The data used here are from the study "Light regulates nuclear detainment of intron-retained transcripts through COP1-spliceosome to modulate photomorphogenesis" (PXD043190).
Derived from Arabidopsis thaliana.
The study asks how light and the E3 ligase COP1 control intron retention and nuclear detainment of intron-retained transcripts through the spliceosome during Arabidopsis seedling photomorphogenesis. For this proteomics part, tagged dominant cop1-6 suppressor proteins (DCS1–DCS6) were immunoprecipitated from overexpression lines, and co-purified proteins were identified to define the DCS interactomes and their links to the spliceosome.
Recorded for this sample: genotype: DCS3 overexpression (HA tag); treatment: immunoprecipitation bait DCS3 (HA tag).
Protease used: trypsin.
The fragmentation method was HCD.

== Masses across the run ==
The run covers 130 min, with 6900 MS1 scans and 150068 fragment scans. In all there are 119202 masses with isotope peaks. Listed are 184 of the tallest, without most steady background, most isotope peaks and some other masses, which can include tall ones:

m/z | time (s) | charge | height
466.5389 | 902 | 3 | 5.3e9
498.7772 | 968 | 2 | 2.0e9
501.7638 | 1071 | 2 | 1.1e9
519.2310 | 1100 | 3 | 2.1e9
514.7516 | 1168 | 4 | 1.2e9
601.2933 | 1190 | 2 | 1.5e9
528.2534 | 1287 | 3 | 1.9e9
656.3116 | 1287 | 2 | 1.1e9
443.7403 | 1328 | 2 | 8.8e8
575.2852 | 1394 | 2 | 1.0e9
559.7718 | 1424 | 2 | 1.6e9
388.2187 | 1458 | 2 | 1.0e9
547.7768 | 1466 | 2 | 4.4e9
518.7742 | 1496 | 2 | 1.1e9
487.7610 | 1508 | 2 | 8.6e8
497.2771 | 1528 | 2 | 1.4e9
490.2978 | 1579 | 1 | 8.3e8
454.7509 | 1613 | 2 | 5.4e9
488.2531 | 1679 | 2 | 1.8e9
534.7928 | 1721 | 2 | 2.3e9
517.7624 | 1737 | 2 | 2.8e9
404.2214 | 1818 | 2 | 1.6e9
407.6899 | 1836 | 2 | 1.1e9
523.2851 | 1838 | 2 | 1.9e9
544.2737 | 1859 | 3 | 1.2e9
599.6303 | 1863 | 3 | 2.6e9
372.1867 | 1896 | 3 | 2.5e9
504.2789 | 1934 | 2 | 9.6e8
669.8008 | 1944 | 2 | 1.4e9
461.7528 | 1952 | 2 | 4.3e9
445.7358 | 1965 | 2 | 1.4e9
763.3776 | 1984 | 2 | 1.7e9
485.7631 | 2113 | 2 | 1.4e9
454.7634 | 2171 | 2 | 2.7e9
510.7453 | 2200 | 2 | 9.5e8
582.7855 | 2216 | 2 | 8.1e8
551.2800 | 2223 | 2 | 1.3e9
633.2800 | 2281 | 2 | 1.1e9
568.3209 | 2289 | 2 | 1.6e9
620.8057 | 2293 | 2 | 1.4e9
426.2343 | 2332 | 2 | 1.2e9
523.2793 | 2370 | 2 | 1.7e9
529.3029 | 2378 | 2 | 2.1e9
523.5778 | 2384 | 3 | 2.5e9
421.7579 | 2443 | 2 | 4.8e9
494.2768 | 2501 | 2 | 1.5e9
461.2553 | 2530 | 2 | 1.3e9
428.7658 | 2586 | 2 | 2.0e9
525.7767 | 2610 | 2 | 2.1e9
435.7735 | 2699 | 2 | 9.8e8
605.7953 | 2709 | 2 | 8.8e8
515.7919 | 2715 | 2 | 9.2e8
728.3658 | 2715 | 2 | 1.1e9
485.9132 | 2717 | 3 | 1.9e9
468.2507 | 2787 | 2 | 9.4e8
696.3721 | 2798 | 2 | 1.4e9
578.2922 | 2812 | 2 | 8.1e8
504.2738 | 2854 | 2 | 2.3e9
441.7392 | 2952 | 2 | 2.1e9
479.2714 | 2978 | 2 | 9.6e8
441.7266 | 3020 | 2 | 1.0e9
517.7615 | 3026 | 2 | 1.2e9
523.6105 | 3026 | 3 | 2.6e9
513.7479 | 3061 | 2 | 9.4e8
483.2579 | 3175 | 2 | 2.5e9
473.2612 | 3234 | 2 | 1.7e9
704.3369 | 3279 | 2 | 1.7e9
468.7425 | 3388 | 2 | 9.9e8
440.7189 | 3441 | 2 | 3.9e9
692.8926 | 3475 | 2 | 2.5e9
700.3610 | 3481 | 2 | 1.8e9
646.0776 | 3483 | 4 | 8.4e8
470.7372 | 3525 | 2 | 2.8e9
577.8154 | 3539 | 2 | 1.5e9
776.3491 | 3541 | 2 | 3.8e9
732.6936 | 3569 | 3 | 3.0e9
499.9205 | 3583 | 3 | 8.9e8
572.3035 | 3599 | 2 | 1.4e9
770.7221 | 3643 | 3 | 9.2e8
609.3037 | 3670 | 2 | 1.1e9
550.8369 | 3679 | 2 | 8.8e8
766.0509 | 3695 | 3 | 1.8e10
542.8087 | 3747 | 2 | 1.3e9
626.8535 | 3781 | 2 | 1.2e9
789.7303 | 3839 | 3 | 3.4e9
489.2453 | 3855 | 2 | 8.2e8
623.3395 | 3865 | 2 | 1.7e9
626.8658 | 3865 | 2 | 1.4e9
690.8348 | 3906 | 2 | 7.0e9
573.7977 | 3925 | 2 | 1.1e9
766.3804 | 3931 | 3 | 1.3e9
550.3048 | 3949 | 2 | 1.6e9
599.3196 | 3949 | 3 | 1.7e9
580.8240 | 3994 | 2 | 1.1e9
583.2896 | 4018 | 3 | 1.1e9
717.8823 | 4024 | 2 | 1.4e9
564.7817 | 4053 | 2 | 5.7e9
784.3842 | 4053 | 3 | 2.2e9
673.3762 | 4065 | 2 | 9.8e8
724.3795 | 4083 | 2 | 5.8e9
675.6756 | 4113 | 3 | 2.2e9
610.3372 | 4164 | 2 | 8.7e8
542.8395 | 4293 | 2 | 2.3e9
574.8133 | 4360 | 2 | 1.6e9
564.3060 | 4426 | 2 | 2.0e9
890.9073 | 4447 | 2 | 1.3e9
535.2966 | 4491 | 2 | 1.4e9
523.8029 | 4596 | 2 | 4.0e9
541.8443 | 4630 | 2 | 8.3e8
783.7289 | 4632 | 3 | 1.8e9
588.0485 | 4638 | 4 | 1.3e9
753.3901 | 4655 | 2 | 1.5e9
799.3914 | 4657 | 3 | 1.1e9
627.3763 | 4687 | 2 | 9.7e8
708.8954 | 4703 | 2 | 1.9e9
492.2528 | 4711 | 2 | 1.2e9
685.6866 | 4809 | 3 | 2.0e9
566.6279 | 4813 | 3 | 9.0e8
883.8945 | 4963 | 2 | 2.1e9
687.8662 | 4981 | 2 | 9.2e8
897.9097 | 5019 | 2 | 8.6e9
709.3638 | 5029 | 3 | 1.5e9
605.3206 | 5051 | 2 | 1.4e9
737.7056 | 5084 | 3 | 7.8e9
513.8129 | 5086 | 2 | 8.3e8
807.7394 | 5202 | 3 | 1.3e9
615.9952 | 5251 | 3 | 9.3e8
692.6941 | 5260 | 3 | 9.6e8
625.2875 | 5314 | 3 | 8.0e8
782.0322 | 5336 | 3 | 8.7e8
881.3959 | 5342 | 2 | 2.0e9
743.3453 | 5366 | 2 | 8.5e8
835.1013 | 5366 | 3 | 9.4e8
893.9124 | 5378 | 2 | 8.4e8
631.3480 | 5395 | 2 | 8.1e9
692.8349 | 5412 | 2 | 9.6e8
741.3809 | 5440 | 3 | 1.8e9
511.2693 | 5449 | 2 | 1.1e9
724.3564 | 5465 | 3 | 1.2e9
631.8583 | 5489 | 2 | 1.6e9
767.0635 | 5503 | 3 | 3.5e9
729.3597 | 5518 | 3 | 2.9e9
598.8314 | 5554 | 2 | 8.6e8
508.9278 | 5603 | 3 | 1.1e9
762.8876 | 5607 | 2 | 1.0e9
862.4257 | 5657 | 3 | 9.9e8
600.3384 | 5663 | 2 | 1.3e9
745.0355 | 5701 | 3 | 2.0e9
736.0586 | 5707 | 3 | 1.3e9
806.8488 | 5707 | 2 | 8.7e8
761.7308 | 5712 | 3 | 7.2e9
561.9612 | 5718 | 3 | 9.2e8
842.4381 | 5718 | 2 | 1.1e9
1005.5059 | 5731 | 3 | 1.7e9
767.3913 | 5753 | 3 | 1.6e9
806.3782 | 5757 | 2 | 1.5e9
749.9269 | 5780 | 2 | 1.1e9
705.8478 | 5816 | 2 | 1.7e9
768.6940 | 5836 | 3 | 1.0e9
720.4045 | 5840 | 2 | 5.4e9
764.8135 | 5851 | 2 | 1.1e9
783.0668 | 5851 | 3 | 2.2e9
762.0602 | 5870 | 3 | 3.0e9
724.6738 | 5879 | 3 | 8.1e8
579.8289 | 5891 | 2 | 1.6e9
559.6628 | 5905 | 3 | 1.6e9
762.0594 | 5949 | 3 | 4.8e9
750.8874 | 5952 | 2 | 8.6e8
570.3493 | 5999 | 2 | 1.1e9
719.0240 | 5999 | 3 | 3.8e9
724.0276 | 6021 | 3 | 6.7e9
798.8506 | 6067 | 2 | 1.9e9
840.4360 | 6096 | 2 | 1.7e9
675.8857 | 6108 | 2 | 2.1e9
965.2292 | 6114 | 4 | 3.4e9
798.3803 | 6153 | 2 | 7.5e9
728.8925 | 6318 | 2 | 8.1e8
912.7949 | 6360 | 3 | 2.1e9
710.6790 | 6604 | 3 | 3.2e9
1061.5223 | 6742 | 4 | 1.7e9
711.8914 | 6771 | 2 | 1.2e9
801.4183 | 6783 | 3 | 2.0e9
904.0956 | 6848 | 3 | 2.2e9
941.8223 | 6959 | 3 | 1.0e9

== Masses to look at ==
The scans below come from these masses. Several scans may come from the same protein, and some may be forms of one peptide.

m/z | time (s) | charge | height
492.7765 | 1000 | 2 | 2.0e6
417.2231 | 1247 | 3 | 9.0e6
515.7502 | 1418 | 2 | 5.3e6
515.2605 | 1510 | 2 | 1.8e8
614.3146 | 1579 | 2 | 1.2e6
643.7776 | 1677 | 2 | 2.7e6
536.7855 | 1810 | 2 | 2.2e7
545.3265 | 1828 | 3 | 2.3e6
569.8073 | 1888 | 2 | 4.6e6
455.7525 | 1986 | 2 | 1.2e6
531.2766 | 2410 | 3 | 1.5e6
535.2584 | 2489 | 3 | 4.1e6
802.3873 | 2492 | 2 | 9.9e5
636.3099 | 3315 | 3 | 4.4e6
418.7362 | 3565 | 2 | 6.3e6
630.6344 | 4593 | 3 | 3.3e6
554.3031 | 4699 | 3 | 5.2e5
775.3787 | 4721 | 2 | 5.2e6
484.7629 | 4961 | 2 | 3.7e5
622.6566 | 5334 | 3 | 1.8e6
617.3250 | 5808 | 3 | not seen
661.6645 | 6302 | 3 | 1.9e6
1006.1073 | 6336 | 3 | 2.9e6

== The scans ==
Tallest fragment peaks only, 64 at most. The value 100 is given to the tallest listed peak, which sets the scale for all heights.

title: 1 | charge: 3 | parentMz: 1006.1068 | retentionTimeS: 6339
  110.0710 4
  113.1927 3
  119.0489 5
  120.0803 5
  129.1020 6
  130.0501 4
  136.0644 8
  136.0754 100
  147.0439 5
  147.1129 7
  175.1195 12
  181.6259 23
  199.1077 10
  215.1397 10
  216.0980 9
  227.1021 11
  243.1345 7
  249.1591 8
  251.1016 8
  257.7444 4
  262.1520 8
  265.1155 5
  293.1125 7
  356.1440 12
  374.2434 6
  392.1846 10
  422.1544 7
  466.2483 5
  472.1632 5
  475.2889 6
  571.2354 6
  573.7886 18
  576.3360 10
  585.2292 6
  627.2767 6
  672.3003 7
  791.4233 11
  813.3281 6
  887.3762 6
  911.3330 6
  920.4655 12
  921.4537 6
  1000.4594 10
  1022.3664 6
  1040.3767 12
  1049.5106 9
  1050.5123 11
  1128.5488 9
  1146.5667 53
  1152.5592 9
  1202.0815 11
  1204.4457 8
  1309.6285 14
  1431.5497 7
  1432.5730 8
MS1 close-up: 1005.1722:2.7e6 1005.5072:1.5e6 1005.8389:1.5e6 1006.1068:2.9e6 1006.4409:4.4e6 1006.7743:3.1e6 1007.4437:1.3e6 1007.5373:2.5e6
Labelled peaks: 129.1020 y1-H2O, 136.0754 imm. Y, 147.1129 y1, 199.1077 internal-PE-CO, 216.0980 internal-SQ, 227.1021 internal-PE, 293.1125 internal-EY, 356.1440 internal-PEE, 374.2434 y3, 392.1846 internal-YID, 422.1544 internal-EYE, 472.1632 b5-H2O, 475.2889 y4, 571.2354 internal-PEESQ, 573.7886 y10++, 576.3360 y5, 791.4233 y7, 911.3330 b8, 920.4655 y8, 1022.3664 b9-H2O, 1040.3767 b9, 1049.5106 y9, 1050.5123 y9 isotope, 1128.5488 y10-H2O, 1146.5667 y10, 1309.6285 y11, 1431.5497 b12
Candidates:
#1 EDGSTEYEEYIDYLYPEESQTTNLK (0.99)

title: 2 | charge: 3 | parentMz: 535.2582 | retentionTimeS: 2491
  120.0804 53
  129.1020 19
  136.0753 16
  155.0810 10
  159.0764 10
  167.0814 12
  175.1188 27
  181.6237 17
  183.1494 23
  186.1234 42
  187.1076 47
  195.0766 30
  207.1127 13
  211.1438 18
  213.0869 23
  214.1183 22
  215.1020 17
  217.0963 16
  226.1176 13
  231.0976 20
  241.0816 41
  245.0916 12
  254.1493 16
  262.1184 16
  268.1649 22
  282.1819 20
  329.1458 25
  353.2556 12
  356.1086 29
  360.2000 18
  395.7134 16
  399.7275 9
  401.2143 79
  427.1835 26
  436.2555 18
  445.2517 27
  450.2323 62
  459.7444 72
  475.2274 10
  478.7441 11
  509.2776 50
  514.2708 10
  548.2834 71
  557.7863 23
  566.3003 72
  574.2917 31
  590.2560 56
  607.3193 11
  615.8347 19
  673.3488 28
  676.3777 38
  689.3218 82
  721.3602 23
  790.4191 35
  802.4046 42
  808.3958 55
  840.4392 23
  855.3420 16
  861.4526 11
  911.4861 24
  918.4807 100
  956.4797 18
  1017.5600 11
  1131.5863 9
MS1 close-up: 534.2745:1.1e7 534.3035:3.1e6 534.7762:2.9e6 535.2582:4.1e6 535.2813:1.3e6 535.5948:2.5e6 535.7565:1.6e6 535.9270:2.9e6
Labelled peaks: 120.0804 imm. F, 175.1188 y1, 186.1234 internal-VN-CO, 187.1076 internal-DV-CO, 214.1183 internal-VN, 215.1020 internal-DV, 231.0976 a2, 241.0816 b2-H2O, 329.1458 internal-DVN, 356.1086 b3-H2O, 395.7134 y6++, 401.2143 y3, 459.7444 y8++, 509.2776 y9++, 548.2834 y4, 557.7863 y10-NH3++, 566.3003 y10++, 607.3193 y11-NH3++, 615.8347 y11++, 673.3488 y12++, 676.3777 y5, 790.4191 y6, 861.4526 y7, 918.4807 y8, 1017.5600 y9, 1131.5863 y10
Candidates:
#1 EEDVNVGANKFPER (0.90)

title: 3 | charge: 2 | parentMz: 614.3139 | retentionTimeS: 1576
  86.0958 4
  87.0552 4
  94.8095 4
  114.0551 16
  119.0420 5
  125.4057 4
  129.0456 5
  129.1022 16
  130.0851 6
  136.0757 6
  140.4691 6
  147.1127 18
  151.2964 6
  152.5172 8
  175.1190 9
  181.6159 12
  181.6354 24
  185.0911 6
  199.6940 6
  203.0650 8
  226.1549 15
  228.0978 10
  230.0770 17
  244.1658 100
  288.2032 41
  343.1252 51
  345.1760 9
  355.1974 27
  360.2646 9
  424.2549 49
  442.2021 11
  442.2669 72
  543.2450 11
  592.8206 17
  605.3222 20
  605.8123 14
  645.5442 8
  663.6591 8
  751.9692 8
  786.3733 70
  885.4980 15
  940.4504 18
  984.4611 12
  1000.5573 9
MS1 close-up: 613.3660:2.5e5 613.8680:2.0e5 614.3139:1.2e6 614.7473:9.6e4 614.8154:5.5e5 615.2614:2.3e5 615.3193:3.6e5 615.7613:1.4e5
Labelled peaks: 87.0552 imm. N, 114.0551 b1, 129.1022 y1-H2O, 130.0851 y1-NH3, 147.1127 y1, 226.1549 y2-H2O, 228.0978 b2, 230.0770 internal-ND, 244.1658 y2, 343.1252 b3, 345.1760 internal-TKD, 424.2549 y4-H2O, 442.2669 y4, 543.2450 b5, 786.3733 b7, 885.4980 y8, 984.4611 b9
Candidates:
#1 [+42.0106]-ANDVTKDPTPK (0.99)

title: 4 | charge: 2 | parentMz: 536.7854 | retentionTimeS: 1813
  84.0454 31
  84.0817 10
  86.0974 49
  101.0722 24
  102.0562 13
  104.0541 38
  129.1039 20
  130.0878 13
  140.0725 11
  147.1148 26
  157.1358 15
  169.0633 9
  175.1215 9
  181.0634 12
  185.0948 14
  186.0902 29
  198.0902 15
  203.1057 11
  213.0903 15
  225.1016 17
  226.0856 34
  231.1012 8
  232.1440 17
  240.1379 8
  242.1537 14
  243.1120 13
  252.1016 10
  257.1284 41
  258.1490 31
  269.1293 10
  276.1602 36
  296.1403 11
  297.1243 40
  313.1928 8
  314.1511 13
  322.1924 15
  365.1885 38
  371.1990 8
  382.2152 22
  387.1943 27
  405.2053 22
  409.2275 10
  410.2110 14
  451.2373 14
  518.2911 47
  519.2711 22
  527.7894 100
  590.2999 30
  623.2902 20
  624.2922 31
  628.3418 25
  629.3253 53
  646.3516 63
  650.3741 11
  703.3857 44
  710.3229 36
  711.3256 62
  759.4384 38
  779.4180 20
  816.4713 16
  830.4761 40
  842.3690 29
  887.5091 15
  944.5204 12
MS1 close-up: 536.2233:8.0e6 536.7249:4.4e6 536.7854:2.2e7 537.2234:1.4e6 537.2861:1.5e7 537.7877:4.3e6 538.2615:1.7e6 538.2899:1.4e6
Labelled peaks: 84.0454 imm. E-H2O, 84.0817 imm. K-NH3, 86.0974 imm. L/I, 101.0722 a1, 102.0562 imm. E, 129.1039 y1-H2O, 130.0878 y1-NH3, 147.1148 y1, 186.0902 internal-NA, 225.1016 b2-H2O, 226.0856 b2-NH3, 242.1537 internal-IQ, 243.1120 b2, 258.1490 y2-H2O, 276.1602 y2, 296.1403 b3-H2O, 297.1243 b3-NH3, 313.1928 internal-AIQ, 314.1511 b3, 371.1990 internal-QLE, 387.1943 y3-H2O, 405.2053 y3, 409.2275 b4-H2O, 410.2110 b4-NH3, 518.2911 y4, 527.7894 precursor-H2O++, 628.3418 y5-H2O, 629.3253 y5-NH3, 646.3516 y5, 650.3741 b6-H2O, 759.4384 y6, 779.4180 b7-H2O, 830.4761 y7, 944.5204 y8
Candidates:
#1 QNAIQLEEK (0.99)

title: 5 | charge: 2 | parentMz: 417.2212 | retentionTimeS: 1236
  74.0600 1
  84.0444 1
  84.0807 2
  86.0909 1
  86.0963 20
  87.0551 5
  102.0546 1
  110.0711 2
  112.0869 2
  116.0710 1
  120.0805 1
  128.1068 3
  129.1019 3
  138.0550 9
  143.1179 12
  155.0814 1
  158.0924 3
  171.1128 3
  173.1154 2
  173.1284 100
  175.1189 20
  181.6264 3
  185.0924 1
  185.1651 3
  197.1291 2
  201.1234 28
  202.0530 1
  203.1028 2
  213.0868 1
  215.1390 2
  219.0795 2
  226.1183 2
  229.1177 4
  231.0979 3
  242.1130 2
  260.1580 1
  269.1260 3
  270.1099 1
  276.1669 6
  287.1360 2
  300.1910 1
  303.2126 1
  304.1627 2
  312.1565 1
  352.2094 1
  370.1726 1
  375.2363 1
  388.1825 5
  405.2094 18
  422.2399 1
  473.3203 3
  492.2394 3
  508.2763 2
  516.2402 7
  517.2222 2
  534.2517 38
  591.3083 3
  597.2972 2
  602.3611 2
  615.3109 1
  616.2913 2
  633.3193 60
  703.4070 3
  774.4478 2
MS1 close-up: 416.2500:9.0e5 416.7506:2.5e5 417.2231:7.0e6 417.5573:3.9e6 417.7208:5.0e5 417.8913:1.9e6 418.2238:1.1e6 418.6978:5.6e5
Labelled peaks: 74.0600 imm. T, 84.0444 imm. E-H2O, 86.0963 imm. L/I, 102.0546 imm. E, 112.0869 imm. R-NH3, 158.0924 y1-NH3, 173.1284 a2, 175.1189 y1, 201.1234 b2, 203.1028 internal-ET-CO, 213.0868 internal-ET-H2O, 229.1177 internal-VE, 231.0979 internal-ET, 287.1360 y2-NH3, 300.1910 b3, 304.1627 y2, 388.1825 y3-NH3, 405.2094 y3, 516.2402 y4-H2O, 517.2222 y4-NH3, 534.2517 y4, 615.3109 y5-H2O, 616.2913 y5-NH3, 633.3193 y5
Candidates:
#1 SLVETER (0.85)
Likely co-fragmented peptide: AVAM[+15.9949]SATEGLKR/3 at m/z 417.22, with 171.1128 b2, 303.2126 y2, 473.3203 y4, 602.3611 y5, 703.4070 y6, 774.4478 y7

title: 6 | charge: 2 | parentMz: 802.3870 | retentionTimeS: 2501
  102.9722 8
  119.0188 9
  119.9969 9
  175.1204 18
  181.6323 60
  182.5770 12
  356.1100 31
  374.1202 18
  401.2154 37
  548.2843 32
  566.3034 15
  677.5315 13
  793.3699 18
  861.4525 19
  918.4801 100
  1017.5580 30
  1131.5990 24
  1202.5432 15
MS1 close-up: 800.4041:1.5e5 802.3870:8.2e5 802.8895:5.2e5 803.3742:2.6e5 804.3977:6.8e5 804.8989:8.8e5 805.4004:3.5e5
The same neutral mass as scan 2, at another charge and at about the same time. Shared peaks include that scan's y1, y3, y4, y7, y8, y9, y10 and y10++.
Labelled peaks: 175.1204 y1, 356.1100 b3-H2O, 374.1202 b3, 401.2154 y3, 548.2843 y4, 566.3034 y10++, 793.3699 precursor-H2O++, 861.4525 y7, 918.4801 y8, 1017.5580 y9, 1131.5990 y10
Candidates:
#1 EEDVNVGANKFPER (0.99)

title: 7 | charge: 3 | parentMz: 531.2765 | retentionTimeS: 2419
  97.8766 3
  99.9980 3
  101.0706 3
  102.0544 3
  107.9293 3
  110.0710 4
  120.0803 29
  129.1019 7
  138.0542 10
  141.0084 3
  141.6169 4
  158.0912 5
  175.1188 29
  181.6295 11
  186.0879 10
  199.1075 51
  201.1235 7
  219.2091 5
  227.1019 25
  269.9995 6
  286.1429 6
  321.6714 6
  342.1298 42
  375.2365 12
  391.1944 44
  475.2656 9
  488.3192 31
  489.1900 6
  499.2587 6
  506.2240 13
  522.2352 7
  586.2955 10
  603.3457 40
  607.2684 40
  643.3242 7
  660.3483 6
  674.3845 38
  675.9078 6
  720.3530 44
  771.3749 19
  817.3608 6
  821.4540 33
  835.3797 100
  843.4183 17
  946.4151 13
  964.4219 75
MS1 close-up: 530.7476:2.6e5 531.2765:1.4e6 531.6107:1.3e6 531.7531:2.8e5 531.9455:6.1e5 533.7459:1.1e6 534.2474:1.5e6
Labelled peaks: 101.0706 imm. Q, 120.0803 b2-H2O++, 158.0912 y1-NH3, 175.1188 y1, 375.2365 y3, 475.2656 y8++, 488.3192 y4, 586.2955 b6, 603.3457 y5, 643.3242 b7, 674.3845 y6, 771.3749 b8, 821.4540 y7
Candidates:
#1 KQSGGQGQFADITVR (0.99)

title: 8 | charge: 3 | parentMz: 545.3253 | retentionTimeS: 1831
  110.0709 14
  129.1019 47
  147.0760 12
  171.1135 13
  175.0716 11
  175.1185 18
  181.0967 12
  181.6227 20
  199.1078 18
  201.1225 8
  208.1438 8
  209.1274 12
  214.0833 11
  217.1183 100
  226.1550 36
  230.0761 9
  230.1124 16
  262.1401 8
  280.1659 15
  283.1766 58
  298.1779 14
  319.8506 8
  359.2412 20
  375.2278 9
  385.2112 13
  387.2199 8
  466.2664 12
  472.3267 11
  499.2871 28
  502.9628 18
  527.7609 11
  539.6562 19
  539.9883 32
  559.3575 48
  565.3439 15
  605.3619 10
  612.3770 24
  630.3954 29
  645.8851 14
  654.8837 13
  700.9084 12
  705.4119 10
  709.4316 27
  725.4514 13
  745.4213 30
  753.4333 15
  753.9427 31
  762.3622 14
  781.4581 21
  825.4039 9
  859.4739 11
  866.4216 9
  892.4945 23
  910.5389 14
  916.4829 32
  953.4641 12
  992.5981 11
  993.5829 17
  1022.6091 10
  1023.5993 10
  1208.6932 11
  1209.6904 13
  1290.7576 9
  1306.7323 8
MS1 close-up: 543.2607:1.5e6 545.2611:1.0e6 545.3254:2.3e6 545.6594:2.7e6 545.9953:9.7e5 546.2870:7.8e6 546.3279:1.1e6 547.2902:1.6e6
Labelled peaks: 199.1078 y2-H2O, 208.1438 b2-H2O, 209.1274 b2-NH3, 217.1183 y2, 226.1550 b2, 283.1766 internal-GPK, 298.1779 b6-NH3++, 385.2112 y4-NH3, 499.2871 y5, 539.6562 precursor-NH3+++, 539.9883 precursor-NH3+++ isotope, 612.3770 b6, 645.8851 y13-NH3++, 700.9084 b14-NH3++, 709.4316 b14++, 725.4514 b7, 753.4333 y15++, 781.4581 y8, 892.4945 y9-NH3, 910.5389 b9, 1022.6091 y10, 1208.6932 y12, 1209.6904 y12 isotope, 1290.7576 y13-NH3
Candidates:
#1 KPTVSVIQGPKPGKPT (0.99)

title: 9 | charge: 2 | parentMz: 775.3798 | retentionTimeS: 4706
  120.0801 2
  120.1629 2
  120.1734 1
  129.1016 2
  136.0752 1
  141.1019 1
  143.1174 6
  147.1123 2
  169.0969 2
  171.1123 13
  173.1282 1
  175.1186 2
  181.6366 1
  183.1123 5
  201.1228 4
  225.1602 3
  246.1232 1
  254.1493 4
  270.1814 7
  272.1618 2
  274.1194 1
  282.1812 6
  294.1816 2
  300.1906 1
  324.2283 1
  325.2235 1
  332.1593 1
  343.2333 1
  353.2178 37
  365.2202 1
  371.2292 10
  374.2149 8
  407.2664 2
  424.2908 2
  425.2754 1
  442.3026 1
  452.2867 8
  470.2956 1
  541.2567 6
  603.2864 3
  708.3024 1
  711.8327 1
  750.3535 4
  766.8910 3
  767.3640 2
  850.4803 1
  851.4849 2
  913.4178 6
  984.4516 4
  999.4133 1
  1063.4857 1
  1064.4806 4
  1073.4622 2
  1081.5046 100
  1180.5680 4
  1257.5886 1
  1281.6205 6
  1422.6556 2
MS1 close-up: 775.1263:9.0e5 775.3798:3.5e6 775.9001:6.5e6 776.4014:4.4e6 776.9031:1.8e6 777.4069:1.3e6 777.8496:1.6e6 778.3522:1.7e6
Labelled peaks: 120.0801 imm. F, 129.1016 y1-H2O, 147.1123 y1, 294.1816 y2, 365.2202 y3, 850.4803 y8
Candidates:
#1 KPDDDEPFAGLAFK (0.40)

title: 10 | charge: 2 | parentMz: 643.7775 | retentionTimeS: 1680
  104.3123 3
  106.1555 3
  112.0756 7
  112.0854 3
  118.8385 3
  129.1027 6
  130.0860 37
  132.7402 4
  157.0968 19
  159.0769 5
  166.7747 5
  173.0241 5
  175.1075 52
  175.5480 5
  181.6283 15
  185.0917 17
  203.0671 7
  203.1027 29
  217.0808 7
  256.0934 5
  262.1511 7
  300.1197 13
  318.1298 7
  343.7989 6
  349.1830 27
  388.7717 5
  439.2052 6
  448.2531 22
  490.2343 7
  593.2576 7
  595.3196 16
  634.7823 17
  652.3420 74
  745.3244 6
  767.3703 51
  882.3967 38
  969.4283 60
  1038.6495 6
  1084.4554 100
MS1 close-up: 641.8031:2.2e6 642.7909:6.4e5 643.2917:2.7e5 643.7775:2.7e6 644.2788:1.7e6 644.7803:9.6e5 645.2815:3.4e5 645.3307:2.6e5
Labelled peaks: 112.0854 imm. R-NH3, 175.1075 a2, 185.0917 b2-H2O, 203.0671 internal-DS, 203.1027 b2, 217.0808 internal-TD, 262.1511 y2, 300.1197 b3-H2O, 318.1298 b3, 349.1830 y3, 448.2531 y4, 593.2576 y11++, 595.3196 y5, 652.3420 y6, 767.3703 y7, 882.3967 y8, 969.4283 y9, 1084.4554 y10
Candidates:
#1 TTDSDDGFVSSR (0.99)

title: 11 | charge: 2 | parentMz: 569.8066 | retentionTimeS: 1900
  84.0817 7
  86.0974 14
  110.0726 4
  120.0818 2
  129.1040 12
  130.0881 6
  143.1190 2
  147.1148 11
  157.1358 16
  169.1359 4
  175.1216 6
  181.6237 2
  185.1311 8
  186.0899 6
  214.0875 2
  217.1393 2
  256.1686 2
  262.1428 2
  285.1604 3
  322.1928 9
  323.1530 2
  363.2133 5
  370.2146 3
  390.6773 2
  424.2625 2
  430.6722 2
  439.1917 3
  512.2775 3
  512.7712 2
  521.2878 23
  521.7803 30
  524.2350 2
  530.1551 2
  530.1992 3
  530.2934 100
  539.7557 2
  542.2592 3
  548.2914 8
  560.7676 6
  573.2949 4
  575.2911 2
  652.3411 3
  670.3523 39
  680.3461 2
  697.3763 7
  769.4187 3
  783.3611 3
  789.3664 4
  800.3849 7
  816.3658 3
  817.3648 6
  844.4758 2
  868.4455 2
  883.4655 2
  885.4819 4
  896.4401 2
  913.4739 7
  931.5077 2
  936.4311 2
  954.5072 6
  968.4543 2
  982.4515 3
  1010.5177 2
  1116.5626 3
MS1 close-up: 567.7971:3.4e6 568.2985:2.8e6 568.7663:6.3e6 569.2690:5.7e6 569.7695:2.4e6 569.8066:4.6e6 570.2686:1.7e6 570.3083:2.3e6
Labelled peaks: 84.0817 imm. K-NH3, 86.0974 imm. L/I, 129.1040 y1-H2O, 130.0881 y1-NH3, 147.1148 y1, 157.1358 a2, 185.1311 b2, 256.1686 b3, 285.1604 internal-ANV, 370.2146 b4, 573.2949 y5, 652.3411 y6-H2O, 670.3523 y6, 769.4187 y7, 883.4655 y8, 954.5072 y9
Candidates:
#1 AIANVPPAEEK (0.99)

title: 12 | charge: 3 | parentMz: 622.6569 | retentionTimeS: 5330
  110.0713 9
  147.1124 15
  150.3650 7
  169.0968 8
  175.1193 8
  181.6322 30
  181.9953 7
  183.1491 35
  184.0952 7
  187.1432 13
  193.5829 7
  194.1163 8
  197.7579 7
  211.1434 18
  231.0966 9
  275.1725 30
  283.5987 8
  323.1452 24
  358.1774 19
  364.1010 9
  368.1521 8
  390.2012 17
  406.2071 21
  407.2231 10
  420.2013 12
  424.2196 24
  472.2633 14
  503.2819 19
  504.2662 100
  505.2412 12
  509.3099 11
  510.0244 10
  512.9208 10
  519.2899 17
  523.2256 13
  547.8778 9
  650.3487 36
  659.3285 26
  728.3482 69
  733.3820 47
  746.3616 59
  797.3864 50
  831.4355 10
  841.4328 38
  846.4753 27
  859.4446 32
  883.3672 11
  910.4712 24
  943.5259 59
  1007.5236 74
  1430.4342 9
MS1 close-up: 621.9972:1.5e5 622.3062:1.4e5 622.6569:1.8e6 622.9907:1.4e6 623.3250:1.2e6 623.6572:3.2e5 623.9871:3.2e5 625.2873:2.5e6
Labelled peaks: 110.0713 imm. H, 147.1124 y1, 169.0968 internal-PA, 183.1491 internal-LP-CO, 211.1434 internal-LP, 275.1725 y3, 323.1452 b3, 358.1774 internal-PLM[+15.9949], 390.2012 y4, 420.2013 b4, 424.2196 internal-PPAAS, 472.2633 y9-CH4SO++, 503.2819 y5, 504.2662 y9++, 523.2256 internal-M[+15.9949]FID, 650.3487 y6, 659.3285 b7, 728.3482 b8-H2O, 746.3616 b8, 797.3864 y7, 841.4328 b9-H2O, 846.4753 y8-CH4SO, 859.4446 b9, 910.4712 y8, 943.5259 y9-CH4SO, 1007.5236 y9
Candidates:
#1 ANHPPAASLPLM[+15.9949]FIDGAK (0.99)

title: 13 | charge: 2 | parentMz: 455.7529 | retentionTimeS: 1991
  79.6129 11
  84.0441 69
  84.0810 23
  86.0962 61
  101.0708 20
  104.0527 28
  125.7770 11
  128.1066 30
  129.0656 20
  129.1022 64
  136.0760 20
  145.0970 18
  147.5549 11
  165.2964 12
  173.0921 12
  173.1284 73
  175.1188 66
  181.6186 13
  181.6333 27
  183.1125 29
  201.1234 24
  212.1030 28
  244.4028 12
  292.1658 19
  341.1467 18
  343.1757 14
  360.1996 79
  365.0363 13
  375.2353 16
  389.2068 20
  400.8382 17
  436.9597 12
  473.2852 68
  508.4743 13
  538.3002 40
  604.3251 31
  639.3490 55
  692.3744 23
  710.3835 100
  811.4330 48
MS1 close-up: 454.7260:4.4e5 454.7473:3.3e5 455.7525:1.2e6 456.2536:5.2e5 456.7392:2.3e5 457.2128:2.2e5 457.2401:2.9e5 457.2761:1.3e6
Labelled peaks: 86.0962 imm. L/I, 173.1284 a2, 175.1188 y1, 183.1125 b2-H2O, 201.1234 b2, 375.2353 y3, 389.2068 b4, 692.3744 y6-H2O, 710.3835 y6, 811.4330 y7
Candidates:
#1 VTSTFSIR (0.80)

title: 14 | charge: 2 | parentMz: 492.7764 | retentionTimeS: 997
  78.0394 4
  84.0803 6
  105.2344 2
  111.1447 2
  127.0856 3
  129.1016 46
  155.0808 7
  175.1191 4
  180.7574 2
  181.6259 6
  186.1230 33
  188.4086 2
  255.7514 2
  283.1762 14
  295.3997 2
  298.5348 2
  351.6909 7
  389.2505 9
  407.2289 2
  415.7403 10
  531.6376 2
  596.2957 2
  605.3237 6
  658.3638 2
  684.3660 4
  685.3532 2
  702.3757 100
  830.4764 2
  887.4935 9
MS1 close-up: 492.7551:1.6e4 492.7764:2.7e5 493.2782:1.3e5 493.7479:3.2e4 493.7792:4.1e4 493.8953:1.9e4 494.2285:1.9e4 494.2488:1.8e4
Labelled peaks: 84.0803 imm. K-NH3, 127.0856 a2, 155.0808 b2, 175.1191 y1, 186.1230 internal-GK, 283.1762 b3, 351.6909 y6++, 389.2505 y3, 407.2289 y7-NH3++, 415.7403 y7++, 596.2957 b6, 605.3237 y5, 684.3660 y6-H2O, 685.3532 y6-NH3, 702.3757 y6, 830.4764 y7, 887.4935 y8
Candidates:
#1 PGKPTDLTR (0.99)

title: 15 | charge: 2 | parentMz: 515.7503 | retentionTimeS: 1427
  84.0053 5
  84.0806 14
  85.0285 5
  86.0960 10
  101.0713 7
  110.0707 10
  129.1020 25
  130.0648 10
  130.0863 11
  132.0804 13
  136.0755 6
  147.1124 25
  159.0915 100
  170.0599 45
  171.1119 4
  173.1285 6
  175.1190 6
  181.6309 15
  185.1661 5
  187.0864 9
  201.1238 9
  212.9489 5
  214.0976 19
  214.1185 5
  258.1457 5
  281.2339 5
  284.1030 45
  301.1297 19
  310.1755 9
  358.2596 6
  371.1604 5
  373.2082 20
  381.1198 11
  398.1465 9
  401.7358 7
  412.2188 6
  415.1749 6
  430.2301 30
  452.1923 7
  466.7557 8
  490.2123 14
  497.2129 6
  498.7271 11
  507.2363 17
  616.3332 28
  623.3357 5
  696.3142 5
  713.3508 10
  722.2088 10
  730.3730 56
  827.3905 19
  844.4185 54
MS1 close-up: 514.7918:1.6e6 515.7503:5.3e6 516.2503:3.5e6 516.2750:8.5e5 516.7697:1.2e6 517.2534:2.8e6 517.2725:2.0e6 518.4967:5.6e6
Labelled peaks: 84.0806 imm. K-NH3, 129.1020 y1-H2O, 130.0863 y1-NH3, 147.1124 y1, 159.0915 imm. W, 214.1185 internal-NV, 258.1457 y2-H2O, 284.1030 b2-NH3, 301.1297 b2, 373.2082 y3, 398.1465 b3-NH3, 412.2188 y4-H2O, 415.1749 b3, 430.2301 y4, 497.2129 b4-NH3, 507.2363 precursor-NH3++, 616.3332 y6, 713.3508 y7-NH3, 730.3730 y7, 827.3905 y8-NH3, 844.4185 y8
Candidates:
#1 WNNVSGPEK (0.99)

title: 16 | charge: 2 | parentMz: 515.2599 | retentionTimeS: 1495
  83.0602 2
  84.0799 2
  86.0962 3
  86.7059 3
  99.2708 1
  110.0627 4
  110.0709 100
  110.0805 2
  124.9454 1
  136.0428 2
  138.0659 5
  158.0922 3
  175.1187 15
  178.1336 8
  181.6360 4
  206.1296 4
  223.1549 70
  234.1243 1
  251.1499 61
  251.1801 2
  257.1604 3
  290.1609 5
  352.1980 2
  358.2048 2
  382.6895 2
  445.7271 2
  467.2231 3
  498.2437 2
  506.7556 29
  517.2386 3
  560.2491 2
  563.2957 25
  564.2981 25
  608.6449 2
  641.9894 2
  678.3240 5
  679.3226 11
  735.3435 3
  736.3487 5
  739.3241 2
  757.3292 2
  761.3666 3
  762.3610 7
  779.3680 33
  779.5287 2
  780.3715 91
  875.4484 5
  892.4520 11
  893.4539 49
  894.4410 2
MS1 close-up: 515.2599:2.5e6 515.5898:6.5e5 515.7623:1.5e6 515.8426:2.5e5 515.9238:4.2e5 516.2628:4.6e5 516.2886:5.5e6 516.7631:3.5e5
Labelled peaks: no assignments
Candidates: no peptide assigned

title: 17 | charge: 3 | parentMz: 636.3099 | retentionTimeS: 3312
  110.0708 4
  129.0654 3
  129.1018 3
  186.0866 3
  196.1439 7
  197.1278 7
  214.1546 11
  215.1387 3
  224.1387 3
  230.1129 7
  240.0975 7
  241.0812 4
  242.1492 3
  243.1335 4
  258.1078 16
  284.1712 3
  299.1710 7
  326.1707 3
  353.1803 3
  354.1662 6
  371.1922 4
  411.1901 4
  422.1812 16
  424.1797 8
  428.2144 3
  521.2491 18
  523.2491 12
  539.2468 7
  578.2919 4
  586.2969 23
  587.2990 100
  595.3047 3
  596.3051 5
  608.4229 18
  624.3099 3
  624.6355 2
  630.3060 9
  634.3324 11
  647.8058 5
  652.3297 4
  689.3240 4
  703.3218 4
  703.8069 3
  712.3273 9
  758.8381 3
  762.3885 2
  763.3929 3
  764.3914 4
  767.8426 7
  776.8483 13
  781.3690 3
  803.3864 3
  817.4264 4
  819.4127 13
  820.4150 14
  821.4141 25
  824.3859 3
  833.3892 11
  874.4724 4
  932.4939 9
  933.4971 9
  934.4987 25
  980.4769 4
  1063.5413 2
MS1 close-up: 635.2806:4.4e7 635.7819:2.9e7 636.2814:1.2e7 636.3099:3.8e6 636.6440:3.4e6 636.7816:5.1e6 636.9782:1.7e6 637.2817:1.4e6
Labelled peaks: 110.0708 imm. H, 129.1018 y1-H2O, 214.1546 a2, 224.1387 b2-H2O, 242.1492 b2, 284.1712 y2, 595.3047 b5-H2O, 630.3060 precursor-H2O+++, 647.8058 y10++, 689.3240 y5, 703.3218 y11-H2O++, 703.8069 y11-NH3++, 712.3273 y11++, 767.8426 y12-H2O++, 776.8483 y12++, 781.3690 b7-H2O, 817.4264 y6, 824.3859 y13-H2O++, 833.3892 y13++, 980.4769 y7
Candidates:
#1 QIIEEADQYKEEFHK (0.99)

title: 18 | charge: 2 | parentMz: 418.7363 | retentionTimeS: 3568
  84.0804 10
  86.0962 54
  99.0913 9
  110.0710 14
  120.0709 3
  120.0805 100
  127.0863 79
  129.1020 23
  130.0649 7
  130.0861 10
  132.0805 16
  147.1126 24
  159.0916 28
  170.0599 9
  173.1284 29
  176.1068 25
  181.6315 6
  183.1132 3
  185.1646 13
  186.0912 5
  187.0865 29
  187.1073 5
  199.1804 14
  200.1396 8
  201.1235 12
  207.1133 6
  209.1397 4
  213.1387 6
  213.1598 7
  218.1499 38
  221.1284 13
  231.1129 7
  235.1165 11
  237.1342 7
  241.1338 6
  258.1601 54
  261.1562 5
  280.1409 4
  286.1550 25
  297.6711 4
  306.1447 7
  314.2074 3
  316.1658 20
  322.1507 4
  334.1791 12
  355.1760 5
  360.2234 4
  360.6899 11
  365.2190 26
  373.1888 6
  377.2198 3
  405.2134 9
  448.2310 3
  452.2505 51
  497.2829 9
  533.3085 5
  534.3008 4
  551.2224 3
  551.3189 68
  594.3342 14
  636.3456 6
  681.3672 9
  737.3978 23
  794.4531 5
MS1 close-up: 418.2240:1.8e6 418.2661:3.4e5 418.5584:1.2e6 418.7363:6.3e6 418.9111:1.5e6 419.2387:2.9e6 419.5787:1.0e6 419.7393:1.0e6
Labelled peaks: 84.0804 imm. K-NH3, 120.0805 imm. F, 129.1020 y1-H2O, 130.0861 y1-NH3, 147.1126 y1, 159.0916 imm. W, 187.1073 internal-VS, 200.1396 y2-H2O, 201.1235 y2-NH3, 218.1499 y2, 258.1601 a2, 286.1550 b2, 306.1447 internal-SFA, 355.1760 internal-WVS-H2O, 360.6899 y6-NH3++, 365.2190 y3, 373.1888 internal-WVS, 405.2134 internal-VSFA, 452.2505 y4, 533.3085 y5-H2O, 551.3189 y5, 737.3978 y6
Candidates:
#1 VWVSFAK (0.99)

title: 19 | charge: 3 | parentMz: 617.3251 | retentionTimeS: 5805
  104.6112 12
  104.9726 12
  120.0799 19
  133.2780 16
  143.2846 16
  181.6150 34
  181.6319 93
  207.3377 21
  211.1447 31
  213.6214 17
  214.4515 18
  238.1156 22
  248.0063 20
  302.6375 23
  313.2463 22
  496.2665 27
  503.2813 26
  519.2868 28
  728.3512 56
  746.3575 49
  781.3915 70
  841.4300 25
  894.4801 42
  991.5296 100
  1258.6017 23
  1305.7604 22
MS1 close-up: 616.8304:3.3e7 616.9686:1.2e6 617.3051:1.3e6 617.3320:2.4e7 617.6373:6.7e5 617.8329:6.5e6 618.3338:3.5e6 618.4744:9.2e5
Against scan 12, the neutral mass is about 16.00 Da lighter. Recurring here: that scan's b8 and y5. Shifted by that mass, divided by the ion's charge: that scan's y7 to 781.3915, y8 to 894.4801, y9 to 991.5296, y9++ to 496.2665.
Labelled peaks: 120.0799 imm. F, 211.1447 internal-LP, 496.2665 y9++, 503.2813 y5, 728.3512 b8-H2O, 746.3575 b8, 781.3915 y7, 841.4300 b9-H2O, 894.4801 y8, 991.5296 y9
Candidates:
#1 ANHPPAASLPLMFIDGAK (0.90)

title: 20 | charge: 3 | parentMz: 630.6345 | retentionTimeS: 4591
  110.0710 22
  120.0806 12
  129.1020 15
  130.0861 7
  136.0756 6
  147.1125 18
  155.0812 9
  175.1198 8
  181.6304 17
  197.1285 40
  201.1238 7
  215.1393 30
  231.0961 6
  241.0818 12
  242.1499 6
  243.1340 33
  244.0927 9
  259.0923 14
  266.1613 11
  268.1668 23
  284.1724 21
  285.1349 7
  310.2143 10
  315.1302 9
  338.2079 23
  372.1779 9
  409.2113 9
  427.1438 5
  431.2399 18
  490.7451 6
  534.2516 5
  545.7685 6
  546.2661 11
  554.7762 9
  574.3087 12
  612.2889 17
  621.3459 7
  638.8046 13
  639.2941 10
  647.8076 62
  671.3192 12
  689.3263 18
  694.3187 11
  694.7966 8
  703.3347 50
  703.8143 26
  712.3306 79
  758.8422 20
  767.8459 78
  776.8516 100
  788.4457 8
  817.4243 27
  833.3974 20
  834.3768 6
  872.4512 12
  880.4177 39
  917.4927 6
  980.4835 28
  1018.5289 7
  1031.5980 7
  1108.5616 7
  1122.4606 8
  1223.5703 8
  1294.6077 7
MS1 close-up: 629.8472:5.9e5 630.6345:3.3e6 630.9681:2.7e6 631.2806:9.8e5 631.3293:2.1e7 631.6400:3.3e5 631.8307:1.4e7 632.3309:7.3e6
Compared with scan 17, the neutral mass is about 17.03 Da lighter. Shared peaks include scan 17's y2, y5, y6, y7, y10++, y11++, y12++ and y13++.
Labelled peaks: 110.0710 imm. H, 120.0806 imm. F, 129.1020 y1-H2O, 130.0861 y1-NH3, 136.0756 imm. Y, 147.1125 y1, 197.1285 a2, 215.1393 internal-IE-CO, 231.0961 internal-EE-CO, 241.0818 internal-EE-H2O, 243.1340 internal-IE, 244.0927 internal-DQ, 259.0923 internal-EE, 266.1613 y2-H2O, 284.1724 y2, 285.1349 internal-FH, 310.2143 a3, 315.1302 internal-ADQ, 338.2079 b3, 372.1779 internal-IEE, 409.2113 y6++, 431.2399 y3, 490.7451 y7++, 545.7685 y8-H2O++, 546.2661 y8-NH3++, 554.7762 y8++, 612.2889 y9++, 638.8046 y10-H2O++, 639.2941 y10-NH3++, 647.8076 y10++, 671.3192 y5-H2O, 689.3263 y5, 703.8143 y11-NH3++, 712.3306 y11++, 767.8459 y12-H2O++, 776.8516 y12++, 817.4243 y6, 833.3974 y13++, 980.4835 y7, 1223.5703 y9, 1294.6077 y10
Candidates:
#1 [-17.0265]-QIIEEADQYKEEFHK (0.99)

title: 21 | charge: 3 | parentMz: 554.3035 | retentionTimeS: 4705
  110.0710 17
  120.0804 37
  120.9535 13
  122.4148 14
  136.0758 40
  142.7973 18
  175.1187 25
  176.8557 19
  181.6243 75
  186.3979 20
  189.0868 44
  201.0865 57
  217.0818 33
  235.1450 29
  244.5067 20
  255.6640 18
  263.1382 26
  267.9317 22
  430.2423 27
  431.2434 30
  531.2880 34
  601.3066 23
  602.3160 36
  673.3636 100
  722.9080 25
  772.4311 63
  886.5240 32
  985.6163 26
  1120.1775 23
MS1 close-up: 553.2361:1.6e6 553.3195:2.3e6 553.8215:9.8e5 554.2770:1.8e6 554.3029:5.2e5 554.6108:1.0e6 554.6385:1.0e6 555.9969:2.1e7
Labelled peaks: no assignments
Candidates: unidentified

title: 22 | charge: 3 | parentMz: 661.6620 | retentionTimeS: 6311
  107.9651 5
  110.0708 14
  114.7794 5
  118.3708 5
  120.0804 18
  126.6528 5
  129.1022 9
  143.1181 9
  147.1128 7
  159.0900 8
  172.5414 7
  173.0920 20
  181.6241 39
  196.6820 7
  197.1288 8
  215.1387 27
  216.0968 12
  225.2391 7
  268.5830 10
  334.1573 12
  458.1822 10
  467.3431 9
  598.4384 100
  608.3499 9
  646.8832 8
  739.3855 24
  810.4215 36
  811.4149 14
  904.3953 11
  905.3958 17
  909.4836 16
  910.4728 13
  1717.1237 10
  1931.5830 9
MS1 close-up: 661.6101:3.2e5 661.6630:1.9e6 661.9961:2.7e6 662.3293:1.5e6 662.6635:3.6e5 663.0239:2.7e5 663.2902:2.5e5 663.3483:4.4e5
Labelled peaks: 120.0804 imm. F, 129.1022 y1-H2O, 147.1128 y1, 197.1288 y3++, 215.1387 a2, 608.3499 y5, 739.3855 y6, 810.4215 y7, 904.3953 b9, 909.4836 y8
Candidates:
#1 ELTSTAGEDVAVAMNTFVK (0.90)

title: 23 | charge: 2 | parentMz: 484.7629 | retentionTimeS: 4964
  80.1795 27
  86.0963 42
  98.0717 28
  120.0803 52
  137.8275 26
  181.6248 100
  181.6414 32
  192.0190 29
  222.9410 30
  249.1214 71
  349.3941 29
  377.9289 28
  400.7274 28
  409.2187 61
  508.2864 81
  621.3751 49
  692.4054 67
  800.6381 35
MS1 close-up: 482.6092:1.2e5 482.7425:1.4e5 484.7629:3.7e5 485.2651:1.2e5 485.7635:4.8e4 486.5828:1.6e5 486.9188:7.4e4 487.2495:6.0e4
Labelled peaks: 86.0963 imm. L/I, 120.0803 imm. F, 249.1214 a2, 409.2187 y3, 508.2864 y4, 621.3751 y5, 692.4054 y6
Candidates:
#1 EFALVFSR (0.99)

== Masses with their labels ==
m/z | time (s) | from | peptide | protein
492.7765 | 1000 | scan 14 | PGKPTDLTR | CLC2
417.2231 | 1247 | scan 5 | SLVETER | Cell cycle control crn (Crooked neck) protein-like (Q8GTX9)
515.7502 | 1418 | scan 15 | WNNVSGPEK | F24D7.19
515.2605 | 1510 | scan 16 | no label | -
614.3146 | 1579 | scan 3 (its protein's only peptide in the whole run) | [+42.0106]-ANDVTKDPTPK | RTNLB13 (rests on one peptide)
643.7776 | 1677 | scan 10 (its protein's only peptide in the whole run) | TTDSDDGFVSSR | TLC domain-containing protein (A0A5S9XQY6) (rests on one peptide)
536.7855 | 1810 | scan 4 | QNAIQLEEK | CLC2
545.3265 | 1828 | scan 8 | KPTVSVIQGPKPGKPT | CLC2
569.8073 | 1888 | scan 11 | AIANVPPAEEK | Cell cycle control crn (Crooked neck) protein-like (Q8GTX9)
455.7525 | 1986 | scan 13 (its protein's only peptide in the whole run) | VTSTFSIR (uncertain) | Uncharacterized protein At2g31480 (Q9SIC1), if the peptide is right (rests on one peptide)
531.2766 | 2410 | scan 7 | KQSGGQGQFADITVR | CPEFG
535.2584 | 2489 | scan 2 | EEDVNVGANKFPER | PIP1-5
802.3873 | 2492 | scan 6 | EEDVNVGANKFPER | PIP1-5
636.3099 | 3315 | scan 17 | QIIEEADQYKEEFHK | CLC2
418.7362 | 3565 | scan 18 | VWVSFAK | Cell cycle control crn (Crooked neck) protein-like (Q8GTX9)
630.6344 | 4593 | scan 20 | [-17.0265]-QIIEEADQYKEEFHK | CLC2
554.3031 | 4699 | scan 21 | no label | -
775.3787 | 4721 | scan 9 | KPDDDEPFAGLAFK (only a guess) | CPEFG, if the peptide is right
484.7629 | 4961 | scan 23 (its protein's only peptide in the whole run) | EFALVFSR | THO5B (rests on one peptide)
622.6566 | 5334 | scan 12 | ANHPPAASLPLM[+15.9949]FIDGAK | HPP transmembrane region domain-containing protein (Q8LAK4)
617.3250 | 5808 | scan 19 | ANHPPAASLPLMFIDGAK | HPP transmembrane region domain-containing protein (Q8LAK4)
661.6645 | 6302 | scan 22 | ELTSTAGEDVAVAMNTFVK | F24D7.19
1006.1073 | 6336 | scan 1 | EDGSTEYEEYIDYLYPEESQTTNLK | Cell cycle control crn (Crooked neck) protein-like (Q8GTX9)

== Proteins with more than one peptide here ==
- Scans 1, 5, 11 and 18: 4 peptides of Cell cycle control crn (Crooked neck) protein-like (Q8GTX9). These scans cover residues 367-377, 502-508, 561-567 and 662-686 of its 705 residues.
- Scans 4, 8, 14, 17 and 20: 4 peptides of Clathrin light chain 2 (CLC2, O04209). These scans cover residues 97-105, 115-129 and 193-212 of its 258 residues.
- Scans 15 and 22: 2 peptides of At1g63610 (F24D7.19, Q9CAC8). These scans cover residues 203-211 and 257-275 of its 340 residues.